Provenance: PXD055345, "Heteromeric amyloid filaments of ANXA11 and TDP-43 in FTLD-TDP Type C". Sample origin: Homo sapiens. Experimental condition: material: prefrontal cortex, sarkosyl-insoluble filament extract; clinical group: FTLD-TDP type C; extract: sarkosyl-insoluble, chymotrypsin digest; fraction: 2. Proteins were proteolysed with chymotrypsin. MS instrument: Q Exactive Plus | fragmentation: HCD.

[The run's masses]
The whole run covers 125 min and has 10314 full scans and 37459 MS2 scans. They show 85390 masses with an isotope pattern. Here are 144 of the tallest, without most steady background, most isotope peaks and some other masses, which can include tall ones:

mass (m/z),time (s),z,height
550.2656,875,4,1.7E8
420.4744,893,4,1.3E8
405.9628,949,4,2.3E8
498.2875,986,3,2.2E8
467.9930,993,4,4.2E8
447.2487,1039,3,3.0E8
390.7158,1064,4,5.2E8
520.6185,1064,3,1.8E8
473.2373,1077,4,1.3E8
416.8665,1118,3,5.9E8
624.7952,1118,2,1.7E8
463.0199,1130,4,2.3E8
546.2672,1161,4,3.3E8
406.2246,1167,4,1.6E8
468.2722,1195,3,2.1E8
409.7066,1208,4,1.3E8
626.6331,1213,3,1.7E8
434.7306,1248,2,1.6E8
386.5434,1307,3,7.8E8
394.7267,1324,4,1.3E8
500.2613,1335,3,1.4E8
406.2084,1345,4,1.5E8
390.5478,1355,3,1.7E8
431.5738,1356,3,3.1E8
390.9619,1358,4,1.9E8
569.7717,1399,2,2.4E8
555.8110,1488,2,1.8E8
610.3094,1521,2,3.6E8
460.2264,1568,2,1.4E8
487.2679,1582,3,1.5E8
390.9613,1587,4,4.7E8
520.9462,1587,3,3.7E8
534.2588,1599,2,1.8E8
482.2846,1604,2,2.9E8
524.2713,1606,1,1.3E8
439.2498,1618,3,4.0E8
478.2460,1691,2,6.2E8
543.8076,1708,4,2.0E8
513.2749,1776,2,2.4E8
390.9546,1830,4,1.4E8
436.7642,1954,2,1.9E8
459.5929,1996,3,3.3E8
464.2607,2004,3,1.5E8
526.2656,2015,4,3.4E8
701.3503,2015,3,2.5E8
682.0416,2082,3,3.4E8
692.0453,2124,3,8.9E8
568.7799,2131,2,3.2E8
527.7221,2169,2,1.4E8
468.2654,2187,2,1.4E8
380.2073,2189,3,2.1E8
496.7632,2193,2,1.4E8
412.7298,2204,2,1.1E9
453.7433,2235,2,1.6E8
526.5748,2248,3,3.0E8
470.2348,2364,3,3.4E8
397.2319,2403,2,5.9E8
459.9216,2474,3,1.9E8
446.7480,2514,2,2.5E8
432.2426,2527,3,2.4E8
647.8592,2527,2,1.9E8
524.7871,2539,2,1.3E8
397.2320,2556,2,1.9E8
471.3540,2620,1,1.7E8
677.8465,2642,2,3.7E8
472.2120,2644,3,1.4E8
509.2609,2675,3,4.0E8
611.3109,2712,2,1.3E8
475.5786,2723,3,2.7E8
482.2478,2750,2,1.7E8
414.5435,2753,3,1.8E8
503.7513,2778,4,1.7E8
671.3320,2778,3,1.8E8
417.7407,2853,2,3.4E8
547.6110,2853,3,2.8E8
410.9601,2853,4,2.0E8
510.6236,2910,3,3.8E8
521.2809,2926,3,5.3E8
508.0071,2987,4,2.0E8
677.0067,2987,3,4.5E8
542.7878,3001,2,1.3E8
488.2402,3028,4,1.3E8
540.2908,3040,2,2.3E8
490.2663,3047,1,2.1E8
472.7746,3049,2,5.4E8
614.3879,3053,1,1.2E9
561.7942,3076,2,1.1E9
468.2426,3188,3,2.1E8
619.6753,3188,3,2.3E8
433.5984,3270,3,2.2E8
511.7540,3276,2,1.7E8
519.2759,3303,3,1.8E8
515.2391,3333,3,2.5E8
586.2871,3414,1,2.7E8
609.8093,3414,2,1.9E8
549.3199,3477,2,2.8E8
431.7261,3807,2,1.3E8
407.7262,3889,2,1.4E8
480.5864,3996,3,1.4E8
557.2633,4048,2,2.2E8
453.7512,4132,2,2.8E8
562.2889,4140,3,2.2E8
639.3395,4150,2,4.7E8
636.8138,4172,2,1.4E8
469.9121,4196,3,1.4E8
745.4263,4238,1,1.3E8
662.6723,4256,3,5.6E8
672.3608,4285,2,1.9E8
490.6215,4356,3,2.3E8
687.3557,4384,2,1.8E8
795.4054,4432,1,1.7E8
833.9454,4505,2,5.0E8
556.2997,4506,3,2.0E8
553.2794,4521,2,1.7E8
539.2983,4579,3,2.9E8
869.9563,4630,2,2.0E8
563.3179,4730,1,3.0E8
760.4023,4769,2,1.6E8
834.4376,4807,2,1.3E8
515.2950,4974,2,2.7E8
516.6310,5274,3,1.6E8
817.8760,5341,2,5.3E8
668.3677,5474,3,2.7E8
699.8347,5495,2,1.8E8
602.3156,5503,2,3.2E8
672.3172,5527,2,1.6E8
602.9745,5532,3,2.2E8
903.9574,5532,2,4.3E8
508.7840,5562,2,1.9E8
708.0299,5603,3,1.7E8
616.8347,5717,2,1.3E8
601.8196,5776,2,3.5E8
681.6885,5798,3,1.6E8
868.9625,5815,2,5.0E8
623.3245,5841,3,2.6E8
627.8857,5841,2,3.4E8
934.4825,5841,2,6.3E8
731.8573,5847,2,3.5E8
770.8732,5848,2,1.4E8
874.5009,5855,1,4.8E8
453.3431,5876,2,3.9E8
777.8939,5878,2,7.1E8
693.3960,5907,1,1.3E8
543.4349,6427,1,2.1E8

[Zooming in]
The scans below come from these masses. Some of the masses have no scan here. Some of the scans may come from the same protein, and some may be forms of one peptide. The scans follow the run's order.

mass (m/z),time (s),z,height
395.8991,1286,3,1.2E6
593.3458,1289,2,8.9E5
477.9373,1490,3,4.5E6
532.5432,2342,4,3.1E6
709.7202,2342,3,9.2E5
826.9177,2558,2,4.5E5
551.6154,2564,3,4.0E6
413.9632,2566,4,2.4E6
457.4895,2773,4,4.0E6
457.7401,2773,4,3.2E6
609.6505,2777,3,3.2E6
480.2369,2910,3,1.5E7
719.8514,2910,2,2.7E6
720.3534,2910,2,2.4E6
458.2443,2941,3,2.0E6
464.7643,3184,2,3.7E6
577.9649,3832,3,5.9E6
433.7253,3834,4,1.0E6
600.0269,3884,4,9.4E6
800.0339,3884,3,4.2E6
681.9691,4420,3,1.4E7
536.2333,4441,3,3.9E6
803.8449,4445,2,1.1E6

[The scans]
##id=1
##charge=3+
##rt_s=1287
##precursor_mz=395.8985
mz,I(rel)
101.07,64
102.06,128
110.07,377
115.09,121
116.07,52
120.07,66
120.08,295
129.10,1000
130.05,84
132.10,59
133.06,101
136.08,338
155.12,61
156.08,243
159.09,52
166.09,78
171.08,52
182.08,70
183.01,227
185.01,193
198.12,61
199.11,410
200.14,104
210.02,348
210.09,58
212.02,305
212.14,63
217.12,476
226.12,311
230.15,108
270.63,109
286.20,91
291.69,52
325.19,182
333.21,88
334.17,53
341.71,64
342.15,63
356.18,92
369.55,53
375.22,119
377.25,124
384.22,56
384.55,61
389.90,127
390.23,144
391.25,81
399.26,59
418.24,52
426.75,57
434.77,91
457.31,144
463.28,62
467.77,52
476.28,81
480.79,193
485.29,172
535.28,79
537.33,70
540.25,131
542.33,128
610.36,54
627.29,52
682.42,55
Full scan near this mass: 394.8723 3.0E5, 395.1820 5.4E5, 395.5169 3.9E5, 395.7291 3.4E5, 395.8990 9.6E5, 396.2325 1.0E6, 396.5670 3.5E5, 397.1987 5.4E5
Peak assignments: y2 (217.12) | y2-H2O (199.11) | VPQ internal (325.19) | b9²⁺ (485.29) | b4 (457.31) | prec-H2O³⁺+i (390.23) | y1-H2O (102.06) | prec-H2O³⁺ (389.90) | b2 (230.15) | b8²⁺ (434.77) | b6-NH3²⁺ (333.21) | b9-H2O²⁺ (476.28) | b7²⁺ (391.25) | y1 (120.07) | imm Q (101.07) | b6²⁺ (341.71) | b2-H2O (212.14) | b6 (682.42)
Ranked matches: {"TKKVPQVSTPT": "98%"}

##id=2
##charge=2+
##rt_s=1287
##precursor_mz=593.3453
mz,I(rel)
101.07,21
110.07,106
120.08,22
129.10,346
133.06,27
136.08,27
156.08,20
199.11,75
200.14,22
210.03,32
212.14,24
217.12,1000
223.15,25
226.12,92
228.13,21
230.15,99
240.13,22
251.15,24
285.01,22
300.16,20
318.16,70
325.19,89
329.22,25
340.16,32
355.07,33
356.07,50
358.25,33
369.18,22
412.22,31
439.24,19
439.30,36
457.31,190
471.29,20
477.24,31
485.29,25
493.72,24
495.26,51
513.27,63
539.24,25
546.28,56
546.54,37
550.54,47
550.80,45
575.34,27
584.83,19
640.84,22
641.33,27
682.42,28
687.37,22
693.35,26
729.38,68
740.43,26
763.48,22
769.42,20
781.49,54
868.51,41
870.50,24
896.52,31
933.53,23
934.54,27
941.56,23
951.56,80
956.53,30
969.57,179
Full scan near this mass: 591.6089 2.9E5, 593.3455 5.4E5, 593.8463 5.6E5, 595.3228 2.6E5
Same neutral mass as scan 1, at another charge and at about the same time. The peaks in common include that scan's b2, b4, b6, b9²⁺ and y2.
Peak assignments: y2 (217.12) | b4 (457.31) | b9 (969.57) | b2 (230.15) | PQ internal (226.12) | VPQ internal (325.19) | b9-H2O (951.56) | y2-H2O (199.11) | y3 (318.16) | y7 (729.38) | PQVST internal (513.27) | b7 (781.49) | b4-H2O (439.30) | b3 (358.25) | PQVS internal (412.22) | y9 (956.53) | b6 (682.42) | b9²⁺ (485.29) | b2-H2O (212.14) | b7-H2O (763.48) | QV-CO internal (200.14) | imm Q (101.07) | QV internal (228.13) | y3-H2O (300.16) | prec-NH3²⁺ (584.83)
Ranked matches: {"TKKVPQVSTPT": "99%"}

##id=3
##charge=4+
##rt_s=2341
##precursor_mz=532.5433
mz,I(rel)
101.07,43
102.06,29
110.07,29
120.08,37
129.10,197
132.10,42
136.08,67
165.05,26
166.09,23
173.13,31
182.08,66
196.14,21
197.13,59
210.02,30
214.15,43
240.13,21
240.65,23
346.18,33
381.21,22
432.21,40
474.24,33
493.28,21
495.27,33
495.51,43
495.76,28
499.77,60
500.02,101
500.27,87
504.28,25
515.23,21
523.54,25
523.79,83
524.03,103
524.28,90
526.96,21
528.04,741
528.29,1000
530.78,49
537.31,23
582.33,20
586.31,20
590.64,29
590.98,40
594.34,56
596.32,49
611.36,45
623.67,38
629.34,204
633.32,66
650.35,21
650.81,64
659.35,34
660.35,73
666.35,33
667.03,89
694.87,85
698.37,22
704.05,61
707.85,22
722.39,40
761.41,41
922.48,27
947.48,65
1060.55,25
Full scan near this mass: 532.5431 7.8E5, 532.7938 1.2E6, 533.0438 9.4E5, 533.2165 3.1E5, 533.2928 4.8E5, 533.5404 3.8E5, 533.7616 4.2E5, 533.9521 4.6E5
Peak assignments: prec-NH3⁴⁺ (528.29) | prec-H2O⁴⁺ (528.04) | y17³⁺ (629.34) | y18³⁺ (667.03) | y12²⁺ (694.87) | y5 (633.32) | y8 (947.48) | b6-NH3 (594.34) | y16³⁺ (596.32) | y9²⁺ (530.78) | b6 (611.36) | a2 (214.15) | a1 (101.07) | y1 (132.10) | y6 (761.41) | b7-NH3 (722.39) | y11²⁺ (659.35) | y8²⁺ (474.24) | imm E (102.06) | b9-NH3 (922.48) | y4 (504.28) | y9 (1060.55) | b4-NH3²⁺ (240.65) | b5-NH3 (537.31) | y6²⁺ (381.21) | y11-H2O²⁺ (650.35) | b11-NH3²⁺ (582.33)
Ranked matches: {"QLVRGGQAEKLGEKERSEL": "99%"}

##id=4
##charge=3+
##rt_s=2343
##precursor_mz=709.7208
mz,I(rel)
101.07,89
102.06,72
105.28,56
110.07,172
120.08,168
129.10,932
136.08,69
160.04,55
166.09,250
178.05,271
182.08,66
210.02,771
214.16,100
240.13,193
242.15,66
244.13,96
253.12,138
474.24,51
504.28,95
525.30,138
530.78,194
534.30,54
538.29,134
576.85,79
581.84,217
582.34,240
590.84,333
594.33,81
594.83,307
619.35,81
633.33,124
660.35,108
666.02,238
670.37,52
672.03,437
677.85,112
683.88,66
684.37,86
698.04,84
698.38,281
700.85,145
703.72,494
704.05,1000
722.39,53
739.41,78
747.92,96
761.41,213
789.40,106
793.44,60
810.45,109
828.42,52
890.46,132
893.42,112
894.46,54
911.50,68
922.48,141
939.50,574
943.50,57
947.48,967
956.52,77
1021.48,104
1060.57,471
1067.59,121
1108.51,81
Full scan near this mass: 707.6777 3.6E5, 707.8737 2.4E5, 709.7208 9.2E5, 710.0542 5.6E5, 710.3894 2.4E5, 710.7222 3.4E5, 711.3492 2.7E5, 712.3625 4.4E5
The same neutral mass as scan 3, in a different charge state and at about the same time. Recurring here: that scan's y4, y5, y6, y8, y8²⁺, y9 and y9²⁺.
Peak assignments: prec-NH3³⁺ (704.05) | y8 (947.48) | b9 (939.50) | prec-H2O³⁺ (703.72) | y9 (1060.57) | b11²⁺ (590.84) | y10²⁺ (594.83) | b11-NH3²⁺ (582.34) | b11-H2O²⁺ (581.84) | y6 (761.41) | y9²⁺ (530.78) | b9-NH3 (922.48) | b10-H2O²⁺ (525.30) | y7 (890.46) | y5 (633.33) | b10 (1067.59) | b8 (810.45) | a2 (214.16) | b14²⁺ (747.92) | y4-NH3²⁺ (244.13) | y4 (504.28) | a1 (101.07) | b6-NH3 (594.33) | b12²⁺ (619.35) | b7 (739.41) | imm E (102.06) | a9 (911.50) | b2 (242.15) | b13²⁺ (683.88) | b8-NH3 (793.44) | y17²⁺ (943.50) | b10²⁺ (534.30) | b7-NH3 (722.39) | y8²⁺ (474.24)
Ranked matches: {"QLVRGGQAEKLGEKERSEL": "99%"}

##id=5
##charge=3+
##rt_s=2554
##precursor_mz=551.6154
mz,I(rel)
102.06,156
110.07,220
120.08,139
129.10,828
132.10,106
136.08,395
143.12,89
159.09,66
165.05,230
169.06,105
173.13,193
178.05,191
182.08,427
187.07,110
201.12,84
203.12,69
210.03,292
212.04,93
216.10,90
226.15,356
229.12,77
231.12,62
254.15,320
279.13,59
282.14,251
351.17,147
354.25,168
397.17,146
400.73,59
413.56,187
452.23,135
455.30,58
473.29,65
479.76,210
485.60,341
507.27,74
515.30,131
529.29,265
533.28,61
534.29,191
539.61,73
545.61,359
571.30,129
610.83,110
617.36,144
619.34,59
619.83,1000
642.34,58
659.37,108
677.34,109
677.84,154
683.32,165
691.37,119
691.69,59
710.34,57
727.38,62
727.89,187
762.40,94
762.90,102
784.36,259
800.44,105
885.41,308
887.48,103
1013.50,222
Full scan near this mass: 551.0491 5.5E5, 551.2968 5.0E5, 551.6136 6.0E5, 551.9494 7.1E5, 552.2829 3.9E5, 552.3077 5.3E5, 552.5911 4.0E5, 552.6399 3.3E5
Peak assignments: y10²⁺ (619.83) | y1 (182.08) | imm Y (136.08) | prec-H2O³⁺ (545.61) | PK internal (226.15) | y7 (885.41) | y6 (784.36) | b3-H2O (282.14) | y8 (1013.50) | PKK internal (354.25) | y5 (683.32) | a1 (102.06) | b12-H2O²⁺ (677.84) | b4-H2O (397.17) | y9²⁺ (571.30) | y10-H2O²⁺ (610.83) | b2 (187.07) | y11²⁺ (677.34) | b2-H2O (169.06) | y13²⁺+i (762.90) | y13²⁺ (762.40) | ID-CO internal (201.12) | ID internal (229.12) | b13-H2O²⁺ (727.38) | PKKT internal (455.30)
Ranked matches: {"EGIDPKKTTMRDVY": "99%"}

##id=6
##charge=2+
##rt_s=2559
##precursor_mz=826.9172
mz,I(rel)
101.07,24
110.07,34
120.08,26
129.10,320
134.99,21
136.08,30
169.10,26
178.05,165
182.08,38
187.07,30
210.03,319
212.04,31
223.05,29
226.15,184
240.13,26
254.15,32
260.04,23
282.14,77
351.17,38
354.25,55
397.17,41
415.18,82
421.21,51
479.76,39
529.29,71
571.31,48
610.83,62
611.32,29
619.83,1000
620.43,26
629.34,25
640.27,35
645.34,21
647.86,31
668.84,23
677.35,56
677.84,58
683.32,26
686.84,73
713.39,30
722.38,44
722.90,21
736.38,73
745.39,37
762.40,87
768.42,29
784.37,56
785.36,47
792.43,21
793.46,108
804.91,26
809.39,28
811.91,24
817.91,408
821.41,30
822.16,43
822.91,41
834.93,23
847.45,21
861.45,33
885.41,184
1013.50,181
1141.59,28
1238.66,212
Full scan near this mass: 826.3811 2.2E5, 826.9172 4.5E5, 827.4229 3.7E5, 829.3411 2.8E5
Same neutral mass as scan 5, at another charge and at about the same time. Recurring here: scan 5's y5, y6, y7, y8, y9²⁺, y10²⁺, y11²⁺ and y13²⁺.
Peak assignments: y10²⁺ (619.83) | prec-H2O²⁺ (817.91) | y10 (1238.66) | y7 (885.41) | PK internal (226.15) | y8 (1013.50) | y13²⁺ (762.40) | b4 (415.18) | b3-H2O (282.14) | b13²⁺ (736.38) | b12²⁺ (686.84) | y10-H2O²⁺ (610.83) | b12-H2O²⁺ (677.84) | y11²⁺ (677.35) | y6 (784.37) | PKK internal (354.25) | y9²⁺ (571.31) | b4-H2O (397.17) | y1 (182.08) | imm Y (136.08) | b2 (187.07) | b7 (768.42) | y10-NH3²⁺ (611.32) | y5 (683.32)
Ranked matches: {"EGIDPKKTTMRDVY": "99%"}

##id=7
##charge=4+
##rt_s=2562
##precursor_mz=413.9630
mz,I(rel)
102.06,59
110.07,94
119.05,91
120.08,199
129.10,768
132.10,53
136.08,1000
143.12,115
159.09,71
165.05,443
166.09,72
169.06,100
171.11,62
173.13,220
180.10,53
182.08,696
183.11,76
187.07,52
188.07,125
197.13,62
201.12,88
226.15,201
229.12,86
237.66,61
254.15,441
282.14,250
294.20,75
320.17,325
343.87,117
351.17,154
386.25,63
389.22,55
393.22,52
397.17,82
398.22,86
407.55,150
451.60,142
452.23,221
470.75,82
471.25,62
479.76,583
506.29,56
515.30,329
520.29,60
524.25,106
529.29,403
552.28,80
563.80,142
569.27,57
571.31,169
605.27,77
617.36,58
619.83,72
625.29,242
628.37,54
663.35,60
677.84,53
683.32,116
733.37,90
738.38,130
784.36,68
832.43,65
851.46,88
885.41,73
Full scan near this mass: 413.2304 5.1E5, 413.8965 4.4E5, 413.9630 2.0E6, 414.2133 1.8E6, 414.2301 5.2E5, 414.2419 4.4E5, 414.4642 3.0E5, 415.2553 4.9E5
The same neutral mass as scan 5, in a different charge state and at about the same time. Recurring here: that scan's b2, y1, y5, y6, y7, y9²⁺ and y10²⁺.
Peak assignments: imm Y (136.08) | y1 (182.08) | b3-H2O (282.14) | y9²⁺ (571.31) | y5 (683.32) | b2-H2O (169.06) | b8-H2O (851.46) | b4-H2O (397.17) | y4 (552.28) | y7 (885.41) | y10²⁺ (619.83) | y6 (784.36) | a1 (102.06) | b12-H2O²⁺ (677.84) | b2 (187.07)
Ranked matches: {"EGIDPKKTTMRDVY": "99%"}

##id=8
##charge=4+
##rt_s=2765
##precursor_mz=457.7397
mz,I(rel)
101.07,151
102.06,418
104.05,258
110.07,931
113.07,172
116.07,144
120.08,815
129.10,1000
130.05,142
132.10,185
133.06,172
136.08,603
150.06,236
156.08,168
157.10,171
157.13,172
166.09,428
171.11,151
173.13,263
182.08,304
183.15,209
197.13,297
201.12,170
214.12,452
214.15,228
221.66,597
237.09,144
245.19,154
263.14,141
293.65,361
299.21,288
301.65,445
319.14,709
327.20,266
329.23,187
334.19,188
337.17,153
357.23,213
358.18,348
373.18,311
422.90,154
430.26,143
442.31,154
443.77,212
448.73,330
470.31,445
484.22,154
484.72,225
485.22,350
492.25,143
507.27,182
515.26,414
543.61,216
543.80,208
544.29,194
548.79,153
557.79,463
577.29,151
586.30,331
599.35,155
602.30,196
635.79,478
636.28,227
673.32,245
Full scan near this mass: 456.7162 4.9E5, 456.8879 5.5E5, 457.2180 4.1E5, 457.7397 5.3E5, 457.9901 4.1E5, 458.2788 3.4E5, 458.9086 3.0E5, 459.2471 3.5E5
Peak assignments: imm H (110.07) | y2 (319.14) | imm Y (136.08) | b9²⁺ (557.79) | b4 (470.31) | imm E (102.06) | y4 (515.26) | y1 (182.08) | b3 (357.23) | PVH internal (334.19) | a3 (329.23) | b8²⁺ (507.27) | b5 (599.35) | a4 (442.31) | b9-H2O²⁺ (548.79)
Ranked matches: {"LRSLEEERTPTPVHY isolated at M+1": "99%"}

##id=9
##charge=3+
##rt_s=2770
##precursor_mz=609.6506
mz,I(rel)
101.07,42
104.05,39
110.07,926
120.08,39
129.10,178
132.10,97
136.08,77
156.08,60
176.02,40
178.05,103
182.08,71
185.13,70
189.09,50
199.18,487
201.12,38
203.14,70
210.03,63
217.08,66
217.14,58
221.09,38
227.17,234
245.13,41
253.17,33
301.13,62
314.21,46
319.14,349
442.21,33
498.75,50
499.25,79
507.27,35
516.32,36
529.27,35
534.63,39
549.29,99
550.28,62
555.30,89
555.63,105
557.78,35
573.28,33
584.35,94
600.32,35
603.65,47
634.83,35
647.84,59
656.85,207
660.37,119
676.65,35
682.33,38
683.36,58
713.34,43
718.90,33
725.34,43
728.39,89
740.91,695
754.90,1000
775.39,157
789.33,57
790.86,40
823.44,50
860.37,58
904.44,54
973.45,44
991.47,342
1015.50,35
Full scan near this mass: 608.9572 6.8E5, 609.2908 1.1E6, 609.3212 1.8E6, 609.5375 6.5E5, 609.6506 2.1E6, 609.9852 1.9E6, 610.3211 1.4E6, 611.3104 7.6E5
Peak assignments: b13²⁺ (754.90) | imm H (110.07) | y2 (319.14) | b11²⁺ (656.85) | b6 (728.39) | imm Y (136.08) | y1 (182.08) | y9²⁺ (550.28) | y2-H2O (301.13) | b11-H2O²⁺ (647.84) | b14²⁺ (823.44) | b8-NH3²⁺ (498.75) | prec-H2O³⁺ (603.65) | SL internal (201.12) | b8²⁺ (507.27) | b2-NH3 (253.17)
Ranked matches: {"LRSLEEERTPTPVHY": "90%"}

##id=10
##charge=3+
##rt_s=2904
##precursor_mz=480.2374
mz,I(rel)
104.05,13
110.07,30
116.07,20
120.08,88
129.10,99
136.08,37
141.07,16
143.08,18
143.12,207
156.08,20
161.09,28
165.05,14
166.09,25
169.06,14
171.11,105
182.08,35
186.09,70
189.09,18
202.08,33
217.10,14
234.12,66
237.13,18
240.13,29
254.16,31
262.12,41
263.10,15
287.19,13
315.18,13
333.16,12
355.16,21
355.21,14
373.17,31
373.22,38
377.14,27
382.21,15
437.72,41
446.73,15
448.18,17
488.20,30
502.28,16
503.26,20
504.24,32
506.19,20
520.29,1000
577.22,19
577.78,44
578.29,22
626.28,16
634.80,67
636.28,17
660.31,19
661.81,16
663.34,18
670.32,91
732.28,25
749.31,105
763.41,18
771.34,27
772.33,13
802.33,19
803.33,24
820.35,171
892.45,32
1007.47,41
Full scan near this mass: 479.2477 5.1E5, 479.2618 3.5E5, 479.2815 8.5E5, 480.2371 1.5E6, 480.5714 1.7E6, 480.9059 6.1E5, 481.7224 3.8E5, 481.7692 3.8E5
Peak assignments: y4 (520.29) | a2 (143.12) | b2 (171.11) | y11²⁺ (670.32) | imm F (120.08) | AN internal (186.09) | y10²⁺ (634.80) | NF-CO internal (234.12) | y9²⁺ (577.78) | y7-H2O²⁺ (437.72) | NF internal (262.12) | y8 (1007.47) | y8²⁺ (504.24) | y7 (892.45) | DEK internal (373.17) | PR internal (254.16) | DEKD internal (488.20) | NFD internal (377.14) | y1 (166.09) | DEK-H2O internal (355.16) | NFDE internal (506.19) | y4-NH3 (503.26) | y6 (763.41) | ANFD internal (448.18) | y11-NH3²⁺ (661.81) | y4-H2O (502.28) | y10-NH3²⁺ (626.28) | FD internal (263.10) | y6²⁺ (382.21) | y7²⁺ (446.73) | PRT internal (355.21) | ANF internal (333.16)
Ranked matches: {"VANFDEKDPRTF": "99%"}

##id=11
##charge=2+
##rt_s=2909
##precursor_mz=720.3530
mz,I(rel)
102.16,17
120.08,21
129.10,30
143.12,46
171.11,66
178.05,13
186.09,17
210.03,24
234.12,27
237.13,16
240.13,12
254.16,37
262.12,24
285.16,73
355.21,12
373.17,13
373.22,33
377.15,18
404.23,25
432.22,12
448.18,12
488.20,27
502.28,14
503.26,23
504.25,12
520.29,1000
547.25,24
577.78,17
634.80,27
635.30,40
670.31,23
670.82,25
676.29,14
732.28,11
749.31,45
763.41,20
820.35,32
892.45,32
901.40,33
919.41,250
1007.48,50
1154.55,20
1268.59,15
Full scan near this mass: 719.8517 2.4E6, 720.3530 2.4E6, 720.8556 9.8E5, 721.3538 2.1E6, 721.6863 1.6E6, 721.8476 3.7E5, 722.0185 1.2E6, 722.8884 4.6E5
Peak assignments: y4 (520.29) | b8 (919.41) | b3 (285.16) | b2 (171.11) | y8 (1007.48) | a2 (143.12) | y10²⁺+i (635.30) | PR internal (254.16) | b8-H2O (901.40) | y7 (892.45) | y10²⁺ (634.80) | DEKD internal (488.20) | NF-CO internal (234.12) | y11²⁺+i (670.82) | a4 (404.23) | b5 (547.25) | NF internal (262.12) | y11²⁺ (670.31) | y4-NH3 (503.26) | imm F (120.08) | y9 (1154.55) | y6 (763.41) | NFD internal (377.15) | AN internal (186.09) | y9²⁺ (577.78) | y10 (1268.59) | b6 (676.29) | DEK internal (373.17) | PRT internal (355.21) | ANFD internal (448.18) | b4 (432.22) | y8²⁺ (504.25)
Ranked matches: {"VANFDEKDPRTF isolated at M+1": "99%"}

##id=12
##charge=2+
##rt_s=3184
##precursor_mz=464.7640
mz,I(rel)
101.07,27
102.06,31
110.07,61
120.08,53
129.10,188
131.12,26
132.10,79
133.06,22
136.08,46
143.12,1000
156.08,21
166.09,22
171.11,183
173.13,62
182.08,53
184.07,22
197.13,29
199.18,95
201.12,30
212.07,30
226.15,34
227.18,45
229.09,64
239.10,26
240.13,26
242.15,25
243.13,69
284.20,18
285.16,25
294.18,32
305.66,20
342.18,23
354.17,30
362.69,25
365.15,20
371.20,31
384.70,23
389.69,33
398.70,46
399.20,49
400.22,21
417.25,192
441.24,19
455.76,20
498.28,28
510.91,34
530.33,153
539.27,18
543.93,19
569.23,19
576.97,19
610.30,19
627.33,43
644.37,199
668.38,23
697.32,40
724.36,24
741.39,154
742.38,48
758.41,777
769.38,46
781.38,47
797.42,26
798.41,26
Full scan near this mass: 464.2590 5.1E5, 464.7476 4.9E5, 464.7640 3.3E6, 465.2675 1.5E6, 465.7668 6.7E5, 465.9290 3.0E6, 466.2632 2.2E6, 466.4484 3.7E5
Peak assignments: a2 (143.12) | y6 (758.41) | y5 (644.37) | y3 (417.25) | b2 (171.11) | y6-NH3 (741.39) | y4 (530.33) | y1 (132.10) | y2-H2O (243.13) | NN internal (229.09) | b4 (399.20) | y6-NH3²⁺ (371.20) | imm E (102.06) | NNIR internal (498.28) | b7 (797.42) | b3 (285.16) | b6 (668.38) | INN internal (342.18) | y3-NH3 (400.22) | prec-H2O²⁺ (455.76)
Ranked matches: {"GINNIREL": "99%"}

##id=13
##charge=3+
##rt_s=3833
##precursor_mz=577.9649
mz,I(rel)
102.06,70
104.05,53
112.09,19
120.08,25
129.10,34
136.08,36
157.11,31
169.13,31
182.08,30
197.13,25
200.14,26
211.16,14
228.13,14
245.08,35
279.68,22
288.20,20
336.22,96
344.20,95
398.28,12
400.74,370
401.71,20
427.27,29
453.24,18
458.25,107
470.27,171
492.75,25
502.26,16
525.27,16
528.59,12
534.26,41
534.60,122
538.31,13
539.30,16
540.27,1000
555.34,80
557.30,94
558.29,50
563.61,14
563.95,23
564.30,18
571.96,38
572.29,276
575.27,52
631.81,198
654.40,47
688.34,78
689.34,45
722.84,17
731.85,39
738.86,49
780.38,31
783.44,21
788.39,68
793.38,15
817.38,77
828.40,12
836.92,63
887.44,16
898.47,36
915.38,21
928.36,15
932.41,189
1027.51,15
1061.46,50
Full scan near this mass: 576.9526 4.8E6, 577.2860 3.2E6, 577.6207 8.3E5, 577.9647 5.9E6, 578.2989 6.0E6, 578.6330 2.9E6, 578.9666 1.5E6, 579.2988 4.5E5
Peak assignments: y6²⁺ (400.74) | prec-NH3³⁺ (572.29) | y10²⁺ (631.81) | b8 (932.41) | b4 (470.27) | y7²⁺ (458.25) | y5²⁺ (336.22) | b5 (557.30) | y4-NH3 (555.34) | b6 (688.34) | b7 (817.38) | imm E (102.06) | y13²⁺ (788.39) | imm M (104.05) | b9 (1061.46) | y12²⁺ (738.86) | y5-NH3 (654.40) | prec-H2O³⁺ (571.96) | y7-NH3 (898.47) | ED internal (245.08) | y3-NH3 (427.27) | VQ-CO internal (200.14) | b2-NH3²⁺ (120.08) | y6-NH3 (783.44) | b8-NH3 (915.38) | y2 (288.20) | imm R-NH3 (112.09) | b4-NH3 (453.24) | b12²⁺ (722.84) | y8-NH3 (1027.51) | VQ internal (228.13)
Ranked matches: {"RVVDSMEDEVQRRL": "99%"}

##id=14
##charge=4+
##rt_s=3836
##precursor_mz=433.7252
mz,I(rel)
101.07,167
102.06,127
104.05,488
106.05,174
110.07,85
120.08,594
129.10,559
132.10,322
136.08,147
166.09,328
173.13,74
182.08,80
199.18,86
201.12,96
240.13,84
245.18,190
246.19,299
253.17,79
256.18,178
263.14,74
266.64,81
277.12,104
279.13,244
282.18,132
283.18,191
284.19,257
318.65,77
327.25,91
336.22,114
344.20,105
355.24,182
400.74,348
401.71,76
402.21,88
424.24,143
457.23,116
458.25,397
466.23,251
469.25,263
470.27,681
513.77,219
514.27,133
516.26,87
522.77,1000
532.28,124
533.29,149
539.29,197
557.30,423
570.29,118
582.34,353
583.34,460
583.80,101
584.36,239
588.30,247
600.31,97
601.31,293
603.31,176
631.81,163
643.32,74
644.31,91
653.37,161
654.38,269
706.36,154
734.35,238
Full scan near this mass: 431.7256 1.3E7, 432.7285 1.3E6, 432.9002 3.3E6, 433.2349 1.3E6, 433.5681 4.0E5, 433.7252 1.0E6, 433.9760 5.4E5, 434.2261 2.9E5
Same neutral mass as scan 13, in a different charge state and at about the same time. Recurring here: that scan's b4, b5, y5²⁺, y6²⁺, y7²⁺ and y10²⁺.
Peak assignments: y8²⁺ (522.77) | b4 (470.27) | b2-NH3²⁺ (120.08) | imm M (104.05) | b5 (557.30) | y7²⁺ (458.25) | y6²⁺ (400.74) | y1 (132.10) | y9²⁺ (588.30) | y8-H2O²⁺ (513.77) | b5-H2O (539.29) | b3 (355.24) | b2 (256.18) | imm Q (101.07) | y10²⁺ (631.81) | y8-NH3²⁺ (514.27) | imm E (102.06) | y5²⁺ (336.22) | a3 (327.25)
Ranked matches: {"RVVDSMEDEVQRRL": "99%"}

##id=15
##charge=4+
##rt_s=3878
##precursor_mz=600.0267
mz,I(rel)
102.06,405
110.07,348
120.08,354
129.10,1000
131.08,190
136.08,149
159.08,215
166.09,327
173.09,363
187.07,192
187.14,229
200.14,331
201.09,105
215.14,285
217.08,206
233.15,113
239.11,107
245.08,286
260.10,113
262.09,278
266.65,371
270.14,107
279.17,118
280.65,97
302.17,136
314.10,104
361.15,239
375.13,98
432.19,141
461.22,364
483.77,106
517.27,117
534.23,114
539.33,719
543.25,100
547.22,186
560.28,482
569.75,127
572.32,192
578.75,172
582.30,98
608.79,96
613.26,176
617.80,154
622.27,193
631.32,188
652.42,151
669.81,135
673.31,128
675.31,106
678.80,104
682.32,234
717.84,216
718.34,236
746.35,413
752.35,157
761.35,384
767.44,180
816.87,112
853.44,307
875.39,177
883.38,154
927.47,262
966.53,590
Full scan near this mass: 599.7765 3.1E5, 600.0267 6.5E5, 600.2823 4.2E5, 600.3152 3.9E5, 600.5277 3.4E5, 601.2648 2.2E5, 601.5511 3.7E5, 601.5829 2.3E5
Peak assignments: b5 (560.28) | b7 (746.35) | imm E (102.06) | y13²⁺ (761.35) | b4 (461.22) | imm F (120.08) | imm H (110.07) | b2 (200.14) | y1 (166.09) | TC(cam)V internal (361.15) | y12²⁺+i (718.34) | y11²⁺ (682.32) | y12²⁺ (717.84) | b6 (631.32) | b8 (875.39) | y13-H2O²⁺ (752.35) | y10²⁺ (617.80) | y15²⁺ (883.38) | TC(cam)VA internal (432.19) | y11-H2O²⁺ (673.31) | y2 (279.17) | y14-H2O²⁺ (816.87) | b5²⁺ (280.65) | y10-H2O²⁺ (608.79)
Ranked matches: {"AKTC(cam)VADESAENC(cam)DKSLHTLF isolated at M+1": "99%"}

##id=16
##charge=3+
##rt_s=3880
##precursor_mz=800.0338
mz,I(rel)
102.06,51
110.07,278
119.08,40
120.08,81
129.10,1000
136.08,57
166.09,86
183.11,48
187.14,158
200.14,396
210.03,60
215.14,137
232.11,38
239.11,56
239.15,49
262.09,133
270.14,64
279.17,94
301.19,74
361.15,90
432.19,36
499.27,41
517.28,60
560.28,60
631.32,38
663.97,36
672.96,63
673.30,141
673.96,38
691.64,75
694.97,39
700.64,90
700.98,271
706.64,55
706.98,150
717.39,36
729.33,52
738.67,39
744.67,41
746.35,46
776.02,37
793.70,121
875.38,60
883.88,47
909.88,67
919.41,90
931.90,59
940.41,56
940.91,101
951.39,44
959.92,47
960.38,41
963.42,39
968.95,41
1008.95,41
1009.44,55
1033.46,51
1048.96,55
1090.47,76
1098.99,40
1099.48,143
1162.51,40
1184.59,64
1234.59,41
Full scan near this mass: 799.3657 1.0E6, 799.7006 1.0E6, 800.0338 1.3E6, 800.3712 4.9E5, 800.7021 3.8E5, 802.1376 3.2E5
Peak assignments: b2 (200.14) | imm H (110.07) | y19²⁺+i (1099.48) | prec-NH3³⁺ (793.70) | b17²⁺+i (940.91) | y2 (279.17) | TC(cam)V internal (361.15) | y1 (166.09) | imm F (120.08) | y19-NH3²⁺ (1090.47) | b3 (301.19) | b8 (875.38) | y4 (517.28) | b5 (560.28) | b17-NH3²⁺ (931.90) | b17²⁺ (940.41) | b7-NH3 (729.33) | imm E (102.06) | b10 (1033.46) | b2-NH3 (183.11) | y17-NH3²⁺ (959.92) | b16²⁺ (883.88) | b7 (746.35) | y10 (1234.59) | b18²⁺ (1008.95) | y4-H2O (499.27) | b11 (1162.51) | y19²⁺ (1098.99) | b6 (631.32) | y6 (717.39) | TC(cam)VA internal (432.19)
Ranked matches: {"AKTC(cam)VADESAENC(cam)DKSLHTLF isolated at M+2": "95%"}

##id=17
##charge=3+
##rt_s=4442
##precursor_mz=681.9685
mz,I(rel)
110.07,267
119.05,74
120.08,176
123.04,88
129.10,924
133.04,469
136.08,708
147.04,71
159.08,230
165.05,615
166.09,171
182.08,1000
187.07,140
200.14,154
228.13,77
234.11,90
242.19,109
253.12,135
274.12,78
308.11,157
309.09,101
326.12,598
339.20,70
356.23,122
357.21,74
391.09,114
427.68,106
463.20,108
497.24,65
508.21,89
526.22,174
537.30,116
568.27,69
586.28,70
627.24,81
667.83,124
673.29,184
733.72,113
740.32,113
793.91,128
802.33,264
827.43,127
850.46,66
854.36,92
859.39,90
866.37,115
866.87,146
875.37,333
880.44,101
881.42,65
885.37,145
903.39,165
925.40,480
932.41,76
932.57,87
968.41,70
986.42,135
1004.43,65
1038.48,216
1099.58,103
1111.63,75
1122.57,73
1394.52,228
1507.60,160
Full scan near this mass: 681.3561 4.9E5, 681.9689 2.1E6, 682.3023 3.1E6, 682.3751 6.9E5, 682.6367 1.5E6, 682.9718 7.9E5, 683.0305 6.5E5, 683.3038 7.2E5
Peak assignments: y1 (182.08) | imm Y (136.08) | imm C(cam) (133.04) | b15²⁺ (875.37) | imm H (110.07) | b7 (802.33) | a2 (159.08) | b12 (1394.52) | b6 (673.29) | imm F (120.08) | b5 (526.22) | b8 (903.39) | b13 (1507.60) | NI-CO internal (200.14) | b15-NH3²⁺ (866.87) | b8-H2O (885.37) | b2 (187.07) | b9-H2O (986.42) | IKN internal (356.23) | y4 (537.30) | b15-H2O²⁺ (866.37) | C(cam)DD internal (391.09) | IK internal (242.19) | y7 (880.44) | b5-H2O (508.21) | NI internal (228.13) | DIK internal (357.21) | b9 (1004.43)
Ranked matches: {"DATTHFETTC(cam)DDIKNIY": "98%"}
Probably co-isolated: TGHESDINAIC(cam)F, 2+, precursor 682.30. Ions: y1 (166.09) | y2 (326.12) | b6 (627.24) | b7 (740.32) | b8 (854.36) | b9 (925.40) | b10 (1038.48)

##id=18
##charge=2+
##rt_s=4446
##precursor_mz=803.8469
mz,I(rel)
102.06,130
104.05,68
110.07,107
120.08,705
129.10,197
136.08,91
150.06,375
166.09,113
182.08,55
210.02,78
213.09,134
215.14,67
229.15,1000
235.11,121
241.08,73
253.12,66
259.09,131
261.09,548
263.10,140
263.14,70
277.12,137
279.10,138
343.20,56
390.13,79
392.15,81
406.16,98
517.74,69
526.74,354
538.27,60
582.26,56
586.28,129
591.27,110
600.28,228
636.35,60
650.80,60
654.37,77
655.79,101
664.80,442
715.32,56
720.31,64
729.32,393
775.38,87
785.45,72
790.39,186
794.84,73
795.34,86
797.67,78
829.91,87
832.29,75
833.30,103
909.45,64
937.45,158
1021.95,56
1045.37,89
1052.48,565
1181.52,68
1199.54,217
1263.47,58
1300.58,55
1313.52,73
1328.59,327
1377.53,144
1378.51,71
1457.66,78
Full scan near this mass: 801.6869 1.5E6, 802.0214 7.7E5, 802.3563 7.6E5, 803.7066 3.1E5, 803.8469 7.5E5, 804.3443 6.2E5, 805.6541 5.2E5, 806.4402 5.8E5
Peak assignments: imm F (120.08) | b9 (1052.48) | y2-H2O (261.09) | b11²⁺ (664.80) | b12²⁺ (729.32) | y1 (150.06) | b9²⁺ (526.74) | b11 (1328.59) | b10²⁺ (600.28) | b10 (1199.54) | b7 (790.39) | b8 (937.45) | FD internal (263.10) | y2 (279.10) | EF internal (277.12) | EE internal (259.09) | imm E (102.06) | FD-CO internal (235.11) | b10-H2O²⁺ (591.27) | b11-H2O²⁺ (655.79) | FEE internal (406.16) | prec-NH3²⁺ (795.34) | EFD internal (392.15) | y3-H2O (390.13) | EE-H2O internal (241.08) | prec-H2O²⁺ (794.84) | b9-H2O²⁺ (517.74) | imm M (104.05) | b12-H2O²⁺ (720.31)
Ranked matches: {"KRMTGSEFDFEEM": "99%"}

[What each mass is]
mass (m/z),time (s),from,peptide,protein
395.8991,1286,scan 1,TKKVPQVSTPT,ALB
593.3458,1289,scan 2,TKKVPQVSTPT,ALB
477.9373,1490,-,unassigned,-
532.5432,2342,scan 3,QLVRGGQAEKLGEKERSEL,FARSA
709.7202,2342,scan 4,QLVRGGQAEKLGEKERSEL,FARSA
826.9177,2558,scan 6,EGIDPKKTTMRDVY,GDI2
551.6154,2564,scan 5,EGIDPKKTTMRDVY,GDI2
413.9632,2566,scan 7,EGIDPKKTTMRDVY,GDI2
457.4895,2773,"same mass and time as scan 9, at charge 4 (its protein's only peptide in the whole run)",LRSLEEERTPTPVHY,MRPL28 (rests on one peptide)
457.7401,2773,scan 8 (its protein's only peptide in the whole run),LRSLEEERTPTPVHY isolated at M+1,MRPL28 (rests on one peptide)
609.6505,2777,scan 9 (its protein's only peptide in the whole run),LRSLEEERTPTPVHY,MRPL28 (rests on one peptide)
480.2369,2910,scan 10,VANFDEKDPRTF,GDI2
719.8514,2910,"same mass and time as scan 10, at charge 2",VANFDEKDPRTF,GDI2
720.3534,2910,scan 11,VANFDEKDPRTF isolated at M+1,GDI2
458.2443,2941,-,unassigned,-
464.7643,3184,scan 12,GINNIREL,FARSA
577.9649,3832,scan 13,RVVDSMEDEVQRRL,FARSA
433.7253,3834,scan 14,RVVDSMEDEVQRRL,FARSA
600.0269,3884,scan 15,AKTC(cam)VADESAENC(cam)DKSLHTLF isolated at M+1,ALB
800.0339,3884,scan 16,AKTC(cam)VADESAENC(cam)DKSLHTLF isolated at M+2,ALB
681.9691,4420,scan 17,DATTHFETTC(cam)DDIKNIY,GDI2
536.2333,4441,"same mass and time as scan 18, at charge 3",KRMTGSEFDFEEM,GDI2
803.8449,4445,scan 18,KRMTGSEFDFEEM,GDI2

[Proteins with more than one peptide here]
- Scans 1, 2, 15 and 16: 2 peptides of Albumin (ALB, P02768). These scans cover residues 74-94 and 436-446 of its 609 residues.
- Scans 3, 4, 12, 13 and 14: 3 peptides of Phenylalanine--tRNA ligase alpha subunit (FARSA, Q9Y285). These scans cover residues 127-159 and 470-477 of its 508 residues.
- Scans 5, 6, 7, 10, 11, 17 and 18: 4 peptides of Rab GDP dissociation inhibitor beta (GDI2, P50395). These scans cover residues 147-172 and 405-434 of its 445 residues.